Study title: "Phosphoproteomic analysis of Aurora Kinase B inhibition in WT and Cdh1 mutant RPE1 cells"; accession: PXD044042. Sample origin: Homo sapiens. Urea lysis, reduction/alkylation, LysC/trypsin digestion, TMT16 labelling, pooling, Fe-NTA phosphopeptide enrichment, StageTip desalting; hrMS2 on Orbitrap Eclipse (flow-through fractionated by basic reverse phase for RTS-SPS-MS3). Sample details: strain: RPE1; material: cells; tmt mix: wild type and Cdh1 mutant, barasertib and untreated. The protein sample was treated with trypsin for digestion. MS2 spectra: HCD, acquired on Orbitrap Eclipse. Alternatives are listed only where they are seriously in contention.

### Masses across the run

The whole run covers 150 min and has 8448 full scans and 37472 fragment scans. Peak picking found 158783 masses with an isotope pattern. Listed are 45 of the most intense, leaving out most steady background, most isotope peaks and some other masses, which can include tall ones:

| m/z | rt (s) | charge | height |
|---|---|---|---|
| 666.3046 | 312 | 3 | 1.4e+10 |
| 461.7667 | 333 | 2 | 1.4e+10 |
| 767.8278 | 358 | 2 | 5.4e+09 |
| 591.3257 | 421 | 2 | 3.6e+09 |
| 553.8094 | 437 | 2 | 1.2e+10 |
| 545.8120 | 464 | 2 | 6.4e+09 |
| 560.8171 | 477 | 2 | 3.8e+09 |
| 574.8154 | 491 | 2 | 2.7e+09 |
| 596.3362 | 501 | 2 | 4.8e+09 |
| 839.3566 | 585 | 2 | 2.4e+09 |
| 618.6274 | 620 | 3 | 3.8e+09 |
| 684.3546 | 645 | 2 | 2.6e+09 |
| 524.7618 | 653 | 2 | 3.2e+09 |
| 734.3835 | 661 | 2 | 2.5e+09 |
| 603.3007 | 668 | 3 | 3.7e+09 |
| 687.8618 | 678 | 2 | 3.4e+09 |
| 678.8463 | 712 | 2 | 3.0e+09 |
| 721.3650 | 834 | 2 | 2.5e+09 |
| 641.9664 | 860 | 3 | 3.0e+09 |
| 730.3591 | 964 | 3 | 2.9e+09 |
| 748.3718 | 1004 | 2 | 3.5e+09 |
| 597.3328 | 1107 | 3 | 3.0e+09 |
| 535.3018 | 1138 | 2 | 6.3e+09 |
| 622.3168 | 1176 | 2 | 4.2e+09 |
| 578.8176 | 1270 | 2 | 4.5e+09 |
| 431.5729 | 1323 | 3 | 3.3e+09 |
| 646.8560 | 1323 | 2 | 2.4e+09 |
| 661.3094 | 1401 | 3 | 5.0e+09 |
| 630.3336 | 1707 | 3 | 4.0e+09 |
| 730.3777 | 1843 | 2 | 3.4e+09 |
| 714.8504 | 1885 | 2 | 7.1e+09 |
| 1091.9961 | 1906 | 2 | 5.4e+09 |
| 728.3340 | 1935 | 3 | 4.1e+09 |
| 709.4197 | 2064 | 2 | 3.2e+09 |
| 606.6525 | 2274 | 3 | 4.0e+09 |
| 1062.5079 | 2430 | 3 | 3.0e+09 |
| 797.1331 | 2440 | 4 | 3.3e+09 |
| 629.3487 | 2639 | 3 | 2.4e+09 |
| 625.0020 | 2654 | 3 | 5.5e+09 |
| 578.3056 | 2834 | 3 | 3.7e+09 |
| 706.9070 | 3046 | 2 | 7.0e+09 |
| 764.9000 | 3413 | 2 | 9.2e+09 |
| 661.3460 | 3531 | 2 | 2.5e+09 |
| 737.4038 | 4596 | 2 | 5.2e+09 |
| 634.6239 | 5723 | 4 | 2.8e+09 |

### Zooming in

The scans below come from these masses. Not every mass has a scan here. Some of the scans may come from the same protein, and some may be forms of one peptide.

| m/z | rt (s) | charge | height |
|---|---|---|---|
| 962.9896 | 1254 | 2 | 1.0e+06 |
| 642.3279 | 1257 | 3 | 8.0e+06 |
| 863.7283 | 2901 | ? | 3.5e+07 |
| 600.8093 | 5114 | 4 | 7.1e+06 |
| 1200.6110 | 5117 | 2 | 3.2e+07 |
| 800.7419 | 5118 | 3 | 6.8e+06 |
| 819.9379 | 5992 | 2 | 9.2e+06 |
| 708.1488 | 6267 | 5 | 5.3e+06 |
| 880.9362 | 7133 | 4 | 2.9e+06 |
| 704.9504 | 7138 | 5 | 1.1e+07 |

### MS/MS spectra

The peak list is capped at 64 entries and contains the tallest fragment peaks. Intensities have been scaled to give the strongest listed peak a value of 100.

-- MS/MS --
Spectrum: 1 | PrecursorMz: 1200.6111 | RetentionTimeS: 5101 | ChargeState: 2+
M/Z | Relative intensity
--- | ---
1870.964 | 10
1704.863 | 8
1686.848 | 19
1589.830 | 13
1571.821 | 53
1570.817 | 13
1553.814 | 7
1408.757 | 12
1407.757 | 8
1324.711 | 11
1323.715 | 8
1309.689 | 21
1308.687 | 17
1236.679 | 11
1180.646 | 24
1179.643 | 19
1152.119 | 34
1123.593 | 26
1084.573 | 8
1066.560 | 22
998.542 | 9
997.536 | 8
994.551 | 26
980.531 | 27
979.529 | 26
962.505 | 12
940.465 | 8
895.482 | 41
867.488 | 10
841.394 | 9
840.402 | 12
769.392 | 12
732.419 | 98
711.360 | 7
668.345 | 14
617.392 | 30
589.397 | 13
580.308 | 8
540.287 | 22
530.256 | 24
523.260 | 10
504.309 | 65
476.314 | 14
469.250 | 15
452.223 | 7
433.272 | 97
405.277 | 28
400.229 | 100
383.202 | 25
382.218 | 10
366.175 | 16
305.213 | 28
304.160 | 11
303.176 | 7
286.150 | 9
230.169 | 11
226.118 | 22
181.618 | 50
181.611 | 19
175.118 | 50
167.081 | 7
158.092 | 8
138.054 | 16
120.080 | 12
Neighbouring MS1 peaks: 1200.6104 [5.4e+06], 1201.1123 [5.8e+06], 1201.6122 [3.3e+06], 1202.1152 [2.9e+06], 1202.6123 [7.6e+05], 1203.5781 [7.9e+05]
Ion assignments: 175.118 y1 +R, 303.176 y2 +Q, 400.229 y3 +P, 433.272 b1 +[+304.2071]-Q, 504.309 b2 +A, 617.392 b3 +L, 732.419 b4 +D, 895.482 b5 +Y, 994.551 b6 +V, 1123.593 b7 +E, 1236.679 b8 +L, 1323.715 b9 +S, 158.092 y1-NH3, 286.150 y2-NH3, 382.218 y3-H2O, 383.202 y3-NH3, 469.250 y4-H3PO4, 540.287 y5-H3PO4, 668.345 y6-H3PO4, 769.392 y7-H3PO4, 979.529 y9-H3PO4, 530.256 y9-H2O²⁺, 1066.560 y10-H3PO4, 1179.643 y11-H3PO4, 1308.687 y12-H3PO4, 1407.757 y13-H3PO4, 1570.817 y14-H3PO4, 405.277 a1, 476.314 a2, 589.397 a3, 867.488 a5, 226.118 PQ internal, 305.213 whole tag, 980.531 y9-H3PO4 13C, 1180.646 y11-H3PO4 13C, 1309.689 y12-H3PO4 13C, 1324.711 b9 13C, 1408.757 y13-H3PO4 13C
Suggested sequence: [+304.2071]-QALDYVELSPLTQAS[+79.9663]PQR
Reliability: confident
Source protein: TRIO and F-actin-binding protein (TRIOBP, Q9H2D6)

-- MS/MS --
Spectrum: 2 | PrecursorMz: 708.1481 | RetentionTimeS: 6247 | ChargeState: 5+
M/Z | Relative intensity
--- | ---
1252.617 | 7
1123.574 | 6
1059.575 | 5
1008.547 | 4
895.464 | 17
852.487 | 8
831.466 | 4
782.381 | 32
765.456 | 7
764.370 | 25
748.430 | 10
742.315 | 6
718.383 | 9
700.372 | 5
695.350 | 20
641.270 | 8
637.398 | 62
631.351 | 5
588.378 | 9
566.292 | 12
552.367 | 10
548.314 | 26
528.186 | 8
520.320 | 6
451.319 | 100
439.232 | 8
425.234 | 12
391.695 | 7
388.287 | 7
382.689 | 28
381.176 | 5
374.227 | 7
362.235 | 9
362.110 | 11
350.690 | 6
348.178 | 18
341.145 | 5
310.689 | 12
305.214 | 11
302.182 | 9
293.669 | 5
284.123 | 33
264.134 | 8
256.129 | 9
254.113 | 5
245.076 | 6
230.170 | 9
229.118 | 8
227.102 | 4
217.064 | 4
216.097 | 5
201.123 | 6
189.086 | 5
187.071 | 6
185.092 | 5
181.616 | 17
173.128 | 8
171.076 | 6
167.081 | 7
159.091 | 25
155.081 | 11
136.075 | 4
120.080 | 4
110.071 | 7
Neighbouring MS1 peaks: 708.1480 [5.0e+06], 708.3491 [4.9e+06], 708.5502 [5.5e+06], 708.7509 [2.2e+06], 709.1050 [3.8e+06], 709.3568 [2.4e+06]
Ion assignments: 451.319 y1 +K[+304.2071], 637.398 y2 +W, 765.456 y3 +Q, 852.487 y4 +S, 362.235 b1 +[+304.2071]-G, 548.314 b2 +W, 695.350 b3 +M[+15.9949], 782.381 b4 +S, 895.464 b5 +I, 1008.547 b6 +L, 1123.574 b7 +D, 1252.617 b8 +E, 310.689 y2-NH3²⁺, 748.430 y3-NH3, 631.351 b3-CH4SO, 718.383 b4-CH4SO, 764.370 b4-H2O, 831.466 b5-CH4SO, 1059.575 b7-CH4SO, 520.320 a2, 155.081 PG internal, 167.081 PS-H2O internal, 171.076 TS-H2O internal, 173.128 SI-CO internal, 185.092 PS internal, 187.071 GE internal, 189.086 TS internal, 201.123 SI internal, 216.097 SQ internal, 227.102 EP internal, 229.118 LD internal, 245.076 DE internal, 284.123 EPG internal, 362.110 PPS[+79.9663] internal, 381.176 PGEP internal, 159.091 W immonium, 305.214 whole tag
Suggested sequence: [+304.2071]-GWM[+15.9949]SILDEPGEPPS[+79.9663]PSLTTTSTSQWK[+304.2071]
Reliability: possible
Close rivals: [+304.2071]-GWM[+15.9949]SILDEPGEPPSPS[+79.9663]LTTTSTSQWK[+304.2071] (unlikely); [+304.2071]-GWM[+15.9949]SILDEPGEPPSPSLTTTS[+79.9663]TSQWK[+304.2071] (unlikely); [+304.2071]-GWM[+15.9949]SILDEPGEPPSPSLT[+79.9663]TTSTSQWK[+304.2071] (unlikely)
Source protein: TRIO and F-actin-binding protein (TRIOBP, Q9H2D6), if the peptide is right

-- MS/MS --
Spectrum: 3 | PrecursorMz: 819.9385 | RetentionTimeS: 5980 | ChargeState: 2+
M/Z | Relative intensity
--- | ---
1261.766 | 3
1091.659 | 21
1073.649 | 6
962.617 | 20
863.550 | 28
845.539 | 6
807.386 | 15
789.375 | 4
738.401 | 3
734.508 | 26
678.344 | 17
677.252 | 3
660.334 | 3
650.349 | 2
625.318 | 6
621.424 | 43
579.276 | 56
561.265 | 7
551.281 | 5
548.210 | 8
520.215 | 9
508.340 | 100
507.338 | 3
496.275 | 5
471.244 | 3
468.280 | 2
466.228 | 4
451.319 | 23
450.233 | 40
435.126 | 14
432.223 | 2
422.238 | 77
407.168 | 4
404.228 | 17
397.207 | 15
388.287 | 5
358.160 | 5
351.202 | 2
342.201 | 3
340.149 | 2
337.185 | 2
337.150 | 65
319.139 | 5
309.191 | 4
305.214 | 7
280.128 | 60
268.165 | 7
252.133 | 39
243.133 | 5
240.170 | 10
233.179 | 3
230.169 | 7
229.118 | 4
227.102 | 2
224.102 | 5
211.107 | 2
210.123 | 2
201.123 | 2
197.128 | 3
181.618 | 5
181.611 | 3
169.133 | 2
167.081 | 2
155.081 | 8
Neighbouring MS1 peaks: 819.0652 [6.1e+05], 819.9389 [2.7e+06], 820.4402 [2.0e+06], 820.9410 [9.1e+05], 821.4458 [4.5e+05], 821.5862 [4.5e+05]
Ion assignments: 451.319 y1 +K[+304.2071], 508.340 y2 +G, 621.424 y3 +L, 734.508 y4 +L, 863.550 y5 +E, 962.617 y6 +V, 1091.659 y7 +E, 1261.766 y9 +GI, 435.126 b4, 548.210 b5 +I, 677.252 b6 +E, 845.539 y5-H2O, 1073.649 y7-H2O, 280.128 b3-H3PO4, 337.150 b4-H3PO4, 450.233 b5-H3PO4, 579.276 b6-H3PO4, 678.344 b7-H3PO4, 807.386 b8-H3PO4, 520.215 a5, 155.081 PG internal, 201.123 EV-CO internal, 211.107 EV-H2O internal, 229.118 EV internal, 243.133 IE internal, 268.165 PGI internal, 340.149 EVE-H2O internal, 342.201 IEV internal, 358.160 EVE internal, 397.207 PGIE internal, 471.244 IEVE internal, 496.275 PGIEV internal, 625.318 PGIEVE internal, 305.214 whole tag
Suggested sequence: [+42.0106]-AS[+79.9663]PGIEVELLGK[+304.2071]
Reliability: confident
Source protein: Up-regulator of cell proliferation (URGCP, Q8TCY9)

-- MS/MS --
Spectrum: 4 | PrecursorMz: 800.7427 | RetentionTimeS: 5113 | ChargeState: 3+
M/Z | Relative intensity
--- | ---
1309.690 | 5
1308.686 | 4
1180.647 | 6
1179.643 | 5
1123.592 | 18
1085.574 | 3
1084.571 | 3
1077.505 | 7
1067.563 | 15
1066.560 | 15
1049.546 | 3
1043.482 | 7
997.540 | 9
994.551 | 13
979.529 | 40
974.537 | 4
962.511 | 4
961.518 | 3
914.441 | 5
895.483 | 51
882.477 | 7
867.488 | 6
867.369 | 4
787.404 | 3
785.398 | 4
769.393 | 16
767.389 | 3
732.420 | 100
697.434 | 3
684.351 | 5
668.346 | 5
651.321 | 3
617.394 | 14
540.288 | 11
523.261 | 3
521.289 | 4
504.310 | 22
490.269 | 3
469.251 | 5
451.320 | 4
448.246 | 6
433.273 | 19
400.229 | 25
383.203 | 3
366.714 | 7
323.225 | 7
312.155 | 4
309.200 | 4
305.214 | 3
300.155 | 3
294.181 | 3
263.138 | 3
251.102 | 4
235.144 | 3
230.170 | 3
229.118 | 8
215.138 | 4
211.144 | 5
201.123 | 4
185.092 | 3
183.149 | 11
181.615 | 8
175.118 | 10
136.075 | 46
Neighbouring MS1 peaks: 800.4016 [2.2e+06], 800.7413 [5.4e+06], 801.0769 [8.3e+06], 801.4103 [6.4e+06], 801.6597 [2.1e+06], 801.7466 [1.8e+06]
The same neutral mass as scan 1, in a different charge state and at about the same time. Shared peaks include that scan's b2, b3, b4, b5, b6, b7, y1 and y3.
Ion assignments: 175.118 y1 +R, 400.229 y3 +PQ, 867.369 y7, 1077.505 y9 +PL, 433.273 b1 +[+304.2071]-Q, 504.310 b2 +A, 617.394 b3 +L, 732.420 b4 +D, 895.483 b5 +Y, 994.551 b6 +V, 1123.592 b7 +E, 383.203 y3-NH3, 469.251 y4-H3PO4, 540.288 y5-H3PO4, 668.346 y6-H3PO4, 769.393 y7-H3PO4, 882.477 y8-H3PO4, 979.529 y9-H3PO4, 490.269 y9-H3PO4²⁺, 1066.560 y10-H3PO4, 1179.643 y11-H3PO4, 1308.686 y12-H3PO4, 867.488 a5, 183.149 PL-CO internal, 185.092 SP internal, 201.123 LS internal, 211.144 PL internal, 215.138 LT internal, 229.118 LD internal, 235.144 YV-CO internal, 263.138 YV internal, 300.155 ALD internal, 136.075 Y immonium, 305.214 whole tag, 1067.563 y10-H3PO4 13C, 1180.647 y11-H3PO4 13C, 1309.690 y12-H3PO4 13C
Suggested sequence: [+304.2071]-QALDYVELSPLTQAS[+79.9663]PQR
Reliability: confident
Source protein: TRIO and F-actin-binding protein (TRIOBP, Q9H2D6)

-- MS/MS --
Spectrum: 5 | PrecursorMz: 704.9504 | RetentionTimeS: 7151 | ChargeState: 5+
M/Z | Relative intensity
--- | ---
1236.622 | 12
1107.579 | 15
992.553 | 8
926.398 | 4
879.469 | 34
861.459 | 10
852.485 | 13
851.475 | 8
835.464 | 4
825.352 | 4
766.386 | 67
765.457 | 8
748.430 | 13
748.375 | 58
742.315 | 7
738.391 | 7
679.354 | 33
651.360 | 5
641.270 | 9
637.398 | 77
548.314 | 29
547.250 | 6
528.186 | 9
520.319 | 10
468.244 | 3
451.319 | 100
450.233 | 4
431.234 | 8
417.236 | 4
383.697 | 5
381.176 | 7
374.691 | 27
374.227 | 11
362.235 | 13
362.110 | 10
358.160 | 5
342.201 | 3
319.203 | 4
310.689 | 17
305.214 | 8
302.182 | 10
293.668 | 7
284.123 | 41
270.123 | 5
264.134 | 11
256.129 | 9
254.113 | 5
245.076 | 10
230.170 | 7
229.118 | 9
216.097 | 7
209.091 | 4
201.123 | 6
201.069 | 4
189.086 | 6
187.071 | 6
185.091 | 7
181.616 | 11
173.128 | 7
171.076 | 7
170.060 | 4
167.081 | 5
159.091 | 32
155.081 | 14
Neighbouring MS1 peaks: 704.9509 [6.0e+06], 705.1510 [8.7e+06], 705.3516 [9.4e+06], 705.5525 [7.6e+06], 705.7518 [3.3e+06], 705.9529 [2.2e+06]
Ion assignments: 451.319 y1 +K[+304.2071], 637.398 y2 +W, 319.203 y2²⁺, 765.457 y3 +Q, 852.485 y4 +S, 362.235 b1 +[+304.2071]-G, 548.314 b2 +W, 679.354 b3 +M, 766.386 b4 +S, 879.469 b5 +I, 992.553 b6 +L, 1107.579 b7 +D, 1236.622 b8 +E, 310.689 y2-NH3²⁺, 748.430 y3-NH3, 835.464 y4-NH3, 748.375 b4-H2O, 861.459 b5-H2O, 520.319 a2, 651.360 a3, 738.391 a4, 851.475 a5, 155.081 PG internal, 167.081 PS-H2O internal, 171.076 TS-H2O internal, 173.128 SI-CO internal, 185.091 PS internal, 187.071 GE internal, 189.086 TS internal, 201.123 SI internal, 216.097 SQ internal, 229.118 LD internal, 245.076 DE internal, 284.123 EPG internal, 342.201 ILD internal, 358.160 LDE internal, 362.110 PPS[+79.9663] internal, 381.176 PGEP internal, 417.236 LTTT internal, 159.091 W immonium, 305.214 whole tag
Suggested sequence: [+304.2071]-GWMSILDEPGEPPS[+79.9663]PSLTTTSTSQWK[+304.2071]
Reliability: possible
Close rivals: [+304.2071]-GWMSILDEPGEPPSPSLTTTS[+79.9663]TSQWK[+304.2071] (unlikely); [+304.2071]-GWMSILDEPGEPPSPS[+79.9663]LTTTSTSQWK[+304.2071] (unlikely); [+304.2071]-GWMSILDEPGEPPSPSLTTT[+79.9663]STSQWK[+304.2071] (unlikely)
Source protein: TRIO and F-actin-binding protein (TRIOBP, Q9H2D6), if the peptide is right

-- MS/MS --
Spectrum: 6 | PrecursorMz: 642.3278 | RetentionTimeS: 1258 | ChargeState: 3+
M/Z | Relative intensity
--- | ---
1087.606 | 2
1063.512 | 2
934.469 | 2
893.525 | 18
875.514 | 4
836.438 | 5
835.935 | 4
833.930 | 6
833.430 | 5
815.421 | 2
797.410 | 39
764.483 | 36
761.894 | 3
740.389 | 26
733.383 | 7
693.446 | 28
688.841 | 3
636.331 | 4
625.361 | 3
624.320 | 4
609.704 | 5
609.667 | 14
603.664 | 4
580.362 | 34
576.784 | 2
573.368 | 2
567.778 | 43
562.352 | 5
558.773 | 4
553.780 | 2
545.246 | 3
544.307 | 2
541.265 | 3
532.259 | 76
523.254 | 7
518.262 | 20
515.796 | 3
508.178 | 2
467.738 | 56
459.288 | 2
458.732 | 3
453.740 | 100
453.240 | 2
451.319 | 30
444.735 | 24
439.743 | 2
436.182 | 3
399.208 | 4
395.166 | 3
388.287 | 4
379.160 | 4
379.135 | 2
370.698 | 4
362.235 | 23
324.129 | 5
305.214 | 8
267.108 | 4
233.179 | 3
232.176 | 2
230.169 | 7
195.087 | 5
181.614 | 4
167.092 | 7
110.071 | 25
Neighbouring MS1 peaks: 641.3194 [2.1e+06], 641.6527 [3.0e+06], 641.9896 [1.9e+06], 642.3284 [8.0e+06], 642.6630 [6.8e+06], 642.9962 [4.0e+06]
Ion assignments: 451.319 y1 +K[+304.2071], 580.362 y2 +E, 693.446 y3 +L, 764.483 y4 +A, 893.525 y5 +E, 515.796 y6²⁺ +H, 1087.606 y7 +G, 544.307 y7²⁺, 362.235 b1 +[+304.2071]-G, 459.288 b2 +P, 562.352 y2-H2O, 875.514 y5-H2O, 733.383 y11-H3PO4²⁺, 625.361 b4-H3PO4, 740.389 b5-H3PO4, 797.410 b6-H3PO4, 934.469 b7-H3PO4, 467.738 b7-H3PO4²⁺, 1063.512 b8-H3PO4, 532.259 b8-H3PO4²⁺, 567.778 b9-H3PO4²⁺, 624.320 b10-H3PO4²⁺, 688.841 b11-H3PO4²⁺, 609.667 parent-H3PO4³⁺, 167.092 GH-CO internal, 195.087 GH internal, 267.108 HE internal, 324.129 GHE internal, 395.166 GHEA internal, 110.071 H immonium, 305.214 whole tag
Suggested sequence: [+304.2071]-GPPS[+79.9663]DGHEALEK[+304.2071]
Reliability: confident
Source protein: TRIO and F-actin-binding protein (TRIOBP, Q9H2D6)

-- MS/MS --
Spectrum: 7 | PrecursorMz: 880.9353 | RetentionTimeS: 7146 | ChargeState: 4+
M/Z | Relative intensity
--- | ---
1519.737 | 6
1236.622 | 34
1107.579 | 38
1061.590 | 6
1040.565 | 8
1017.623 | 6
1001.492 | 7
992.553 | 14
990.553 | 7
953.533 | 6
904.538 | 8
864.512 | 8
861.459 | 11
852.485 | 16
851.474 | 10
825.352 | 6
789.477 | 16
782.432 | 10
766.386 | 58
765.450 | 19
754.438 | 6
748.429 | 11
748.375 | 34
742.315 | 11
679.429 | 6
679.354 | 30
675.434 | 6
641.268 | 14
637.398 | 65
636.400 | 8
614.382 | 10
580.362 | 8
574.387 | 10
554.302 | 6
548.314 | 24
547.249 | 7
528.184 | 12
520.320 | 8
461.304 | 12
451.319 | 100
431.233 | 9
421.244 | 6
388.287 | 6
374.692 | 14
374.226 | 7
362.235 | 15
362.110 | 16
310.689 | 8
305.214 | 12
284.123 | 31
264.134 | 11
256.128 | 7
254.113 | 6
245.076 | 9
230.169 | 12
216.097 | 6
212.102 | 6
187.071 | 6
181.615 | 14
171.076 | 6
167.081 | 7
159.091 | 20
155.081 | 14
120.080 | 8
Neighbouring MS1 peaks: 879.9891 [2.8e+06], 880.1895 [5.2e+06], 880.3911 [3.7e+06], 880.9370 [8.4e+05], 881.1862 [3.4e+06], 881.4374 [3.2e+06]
Ion assignments: 451.319 y1 +K[+304.2071], 637.398 y2 +W, 765.450 y3 +Q, 852.485 y4 +S, 953.533 y5 +T, 1040.565 y6 +S, 1001.492 y15²⁺, 362.235 b1 +[+304.2071]-G, 548.314 b2 +W, 679.354 b3 +M, 766.386 b4 +S, 992.553 b6 +IL, 1107.579 b7 +D, 1236.622 b8 +E, 1519.737 b11 +PGE, 310.689 y2-NH3²⁺, 748.429 y3-NH3, 748.375 b4-H2O, 861.459 b5-H2O, 520.320 a2, 155.081 PG internal, 187.071 GE internal, 216.097 SQ internal, 245.076 DE internal, 284.123 EPG internal, 362.110 PPS[+79.9663] internal, 159.091 W immonium, 305.214 whole tag
Suggested sequence: [+304.2071]-GWMSILDEPGEPPS[+79.9663]PSLTTTSTSQWK[+304.2071]
Reliability: possible
Close rivals: [+304.2071]-GWMSILDEPGEPPSPS[+79.9663]LTTTSTSQWK[+304.2071] (unlikely); [+304.2071]-GWMSILDEPGEPPSPSLT[+79.9663]TTSTSQWK[+304.2071] (unlikely); [+304.2071]-GWMSILDEPGEPPSPSLTT[+79.9663]TSTSQWK[+304.2071] (unlikely)
Source protein: TRIO and F-actin-binding protein (TRIOBP, Q9H2D6)

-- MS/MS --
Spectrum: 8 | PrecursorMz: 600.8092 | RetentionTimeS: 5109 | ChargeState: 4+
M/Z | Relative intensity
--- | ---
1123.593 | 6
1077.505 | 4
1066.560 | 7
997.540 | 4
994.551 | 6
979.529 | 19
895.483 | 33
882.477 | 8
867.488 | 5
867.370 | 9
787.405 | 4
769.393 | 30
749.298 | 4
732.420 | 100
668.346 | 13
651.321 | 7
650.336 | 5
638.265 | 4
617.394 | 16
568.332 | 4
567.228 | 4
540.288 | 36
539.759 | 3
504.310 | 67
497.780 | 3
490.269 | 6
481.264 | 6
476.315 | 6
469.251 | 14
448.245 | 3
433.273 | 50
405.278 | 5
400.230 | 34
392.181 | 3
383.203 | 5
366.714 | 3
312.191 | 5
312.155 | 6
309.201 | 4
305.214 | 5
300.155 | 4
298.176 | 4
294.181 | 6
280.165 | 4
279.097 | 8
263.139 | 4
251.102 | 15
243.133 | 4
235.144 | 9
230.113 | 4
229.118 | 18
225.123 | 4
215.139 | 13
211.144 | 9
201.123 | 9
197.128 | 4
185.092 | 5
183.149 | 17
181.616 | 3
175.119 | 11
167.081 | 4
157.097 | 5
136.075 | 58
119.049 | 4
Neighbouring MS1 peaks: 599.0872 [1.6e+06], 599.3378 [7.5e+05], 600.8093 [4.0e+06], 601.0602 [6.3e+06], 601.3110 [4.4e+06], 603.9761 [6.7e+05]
The same neutral mass as scan 1, in a different charge state and at about the same time. Recurring here: that scan's b2, b3, b4, b5, b6, b7, y1 and y3.
Ion assignments: 175.119 y1 +R, 400.230 y3 +PQ, 567.228 y4 +S[+79.9663], 638.265 y5 +A, 867.370 y7 +TQ, 1077.505 y9 +PL, 433.273 b1 +[+304.2071]-Q, 504.310 b2 +A, 617.394 b3 +L, 732.420 b4 +D, 895.483 b5 +Y, 994.551 b6 +V, 1123.593 b7 +E, 383.203 y3-NH3, 469.251 y4-H3PO4, 540.288 y5-H3PO4, 668.346 y6-H3PO4, 749.298 y6-NH3, 769.393 y7-H3PO4, 882.477 y8-H3PO4, 979.529 y9-H3PO4, 490.269 y9-H3PO4²⁺, 1066.560 y10-H3PO4, 405.278 a1, 476.315 a2, 867.488 a5, 157.097 SP-CO internal, 167.081 SP-H2O internal, 183.149 PL-CO internal, 185.092 SP internal, 197.128 LT-H2O internal, 201.123 LS internal, 211.144 PL internal, 215.139 LT internal, 225.123 EL-H2O internal, 229.118 LD internal, 230.113 TQ internal, 235.144 YV-CO internal, 243.133 EL internal, 251.102 DY-CO internal, 263.139 YV internal, 279.097 DY internal, 280.165 LSP-H2O internal, 294.181 PLT-H2O internal, 298.176 LSP internal, 300.155 ALD internal, 312.191 PLT internal, 392.181 LDY internal, 136.075 Y immonium, 305.214 whole tag
Suggested sequence: [+304.2071]-QALDYVELSPLTQAS[+79.9663]PQR
Reliability: confident
Source protein: TRIO and F-actin-binding protein (TRIOBP, Q9H2D6)

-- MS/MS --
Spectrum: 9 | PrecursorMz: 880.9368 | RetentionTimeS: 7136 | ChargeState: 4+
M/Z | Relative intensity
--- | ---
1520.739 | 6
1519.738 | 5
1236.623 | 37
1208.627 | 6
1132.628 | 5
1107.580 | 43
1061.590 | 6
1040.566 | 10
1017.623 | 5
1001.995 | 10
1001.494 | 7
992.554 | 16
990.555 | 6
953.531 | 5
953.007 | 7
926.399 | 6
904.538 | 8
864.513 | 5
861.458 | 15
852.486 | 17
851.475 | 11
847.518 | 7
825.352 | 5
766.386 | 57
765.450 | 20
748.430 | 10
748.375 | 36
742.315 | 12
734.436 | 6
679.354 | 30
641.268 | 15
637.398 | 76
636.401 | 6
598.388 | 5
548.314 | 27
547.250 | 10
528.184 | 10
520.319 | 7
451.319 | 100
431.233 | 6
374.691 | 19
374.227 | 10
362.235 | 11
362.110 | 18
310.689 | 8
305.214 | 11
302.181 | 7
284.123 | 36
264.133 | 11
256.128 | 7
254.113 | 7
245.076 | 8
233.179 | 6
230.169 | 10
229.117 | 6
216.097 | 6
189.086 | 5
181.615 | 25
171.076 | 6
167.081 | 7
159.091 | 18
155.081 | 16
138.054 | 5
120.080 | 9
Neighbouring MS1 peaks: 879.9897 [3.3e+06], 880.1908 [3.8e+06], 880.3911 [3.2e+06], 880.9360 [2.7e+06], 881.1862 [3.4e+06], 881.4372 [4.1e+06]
Ion assignments: 451.319 y1 +K[+304.2071], 637.398 y2 +W, 765.450 y3 +Q, 852.486 y4 +S, 953.531 y5 +T, 1040.566 y6 +S, 1001.494 y15²⁺, 362.235 b1 +[+304.2071]-G, 548.314 b2 +W, 679.354 b3 +M, 766.386 b4 +S, 992.554 b6 +IL, 1107.580 b7 +D, 1236.623 b8 +E, 1519.738 b11 +PGE, 310.689 y2-NH3²⁺, 748.430 y3-NH3, 748.375 b4-H2O, 861.458 b5-H2O, 520.319 a2, 1208.627 a8, 155.081 PG internal, 171.076 TS-H2O internal, 189.086 TS internal, 216.097 SQ internal, 229.117 LD internal, 245.076 DE internal, 284.123 EPG internal, 362.110 PPS[+79.9663] internal, 159.091 W immonium, 305.214 whole tag, 1001.995 y15²⁺ 13C, 1520.739 b11 13C
Suggested sequence: [+304.2071]-GWMSILDEPGEPPS[+79.9663]PSLTTTSTSQWK[+304.2071]
Reliability: possible
Close rivals: [+304.2071]-GWMSILDEPGEPPSPS[+79.9663]LTTTSTSQWK[+304.2071] (unlikely); [+304.2071]-GWMSILDEPGEPPSPSLT[+79.9663]TTSTSQWK[+304.2071] (unlikely); [+304.2071]-GWMSILDEPGEPPSPSLTT[+79.9663]TSTSQWK[+304.2071] (unlikely)
Source protein: TRIO and F-actin-binding protein (TRIOBP, Q9H2D6)

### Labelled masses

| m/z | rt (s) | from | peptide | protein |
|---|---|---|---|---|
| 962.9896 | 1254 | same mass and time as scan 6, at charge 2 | [+304.2071]-GPPS[+79.9663]DGHEALEK[+304.2071] | TRIOBP |
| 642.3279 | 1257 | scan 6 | [+304.2071]-GPPS[+79.9663]DGHEALEK[+304.2071] | TRIOBP |
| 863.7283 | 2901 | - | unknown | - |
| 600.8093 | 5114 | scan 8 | [+304.2071]-QALDYVELSPLTQAS[+79.9663]PQR | TRIOBP |
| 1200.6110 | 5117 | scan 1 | [+304.2071]-QALDYVELSPLTQAS[+79.9663]PQR | TRIOBP |
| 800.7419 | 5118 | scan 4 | [+304.2071]-QALDYVELSPLTQAS[+79.9663]PQR | TRIOBP |
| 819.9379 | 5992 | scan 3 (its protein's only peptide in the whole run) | [+42.0106]-AS[+79.9663]PGIEVELLGK[+304.2071] | URGCP (rests on one peptide) |
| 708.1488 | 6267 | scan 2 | [+304.2071]-GWM[+15.9949]SILDEPGEPPS[+79.9663]PSLTTTSTSQWK[+304.2071] (only a guess) | TRIOBP, if the peptide is right |
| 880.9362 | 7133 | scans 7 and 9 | [+304.2071]-GWMSILDEPGEPPS[+79.9663]PSLTTTSTSQWK[+304.2071] (site uncertain) | TRIOBP |
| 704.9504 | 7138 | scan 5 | [+304.2071]-GWMSILDEPGEPPS[+79.9663]PSLTTTSTSQWK[+304.2071] (only a guess) | TRIOBP, if the peptide is right |

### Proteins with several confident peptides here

- Scans 1, 4, 6, 7, 8 and 9: 3 peptides of TRIO and F-actin-binding protein (TRIOBP, Q9H2D6). These scans cover residues 1783-1808, 1941-1958 and 2059-2070 of its 2365 residues. Scans 2 and 5 may belong here too.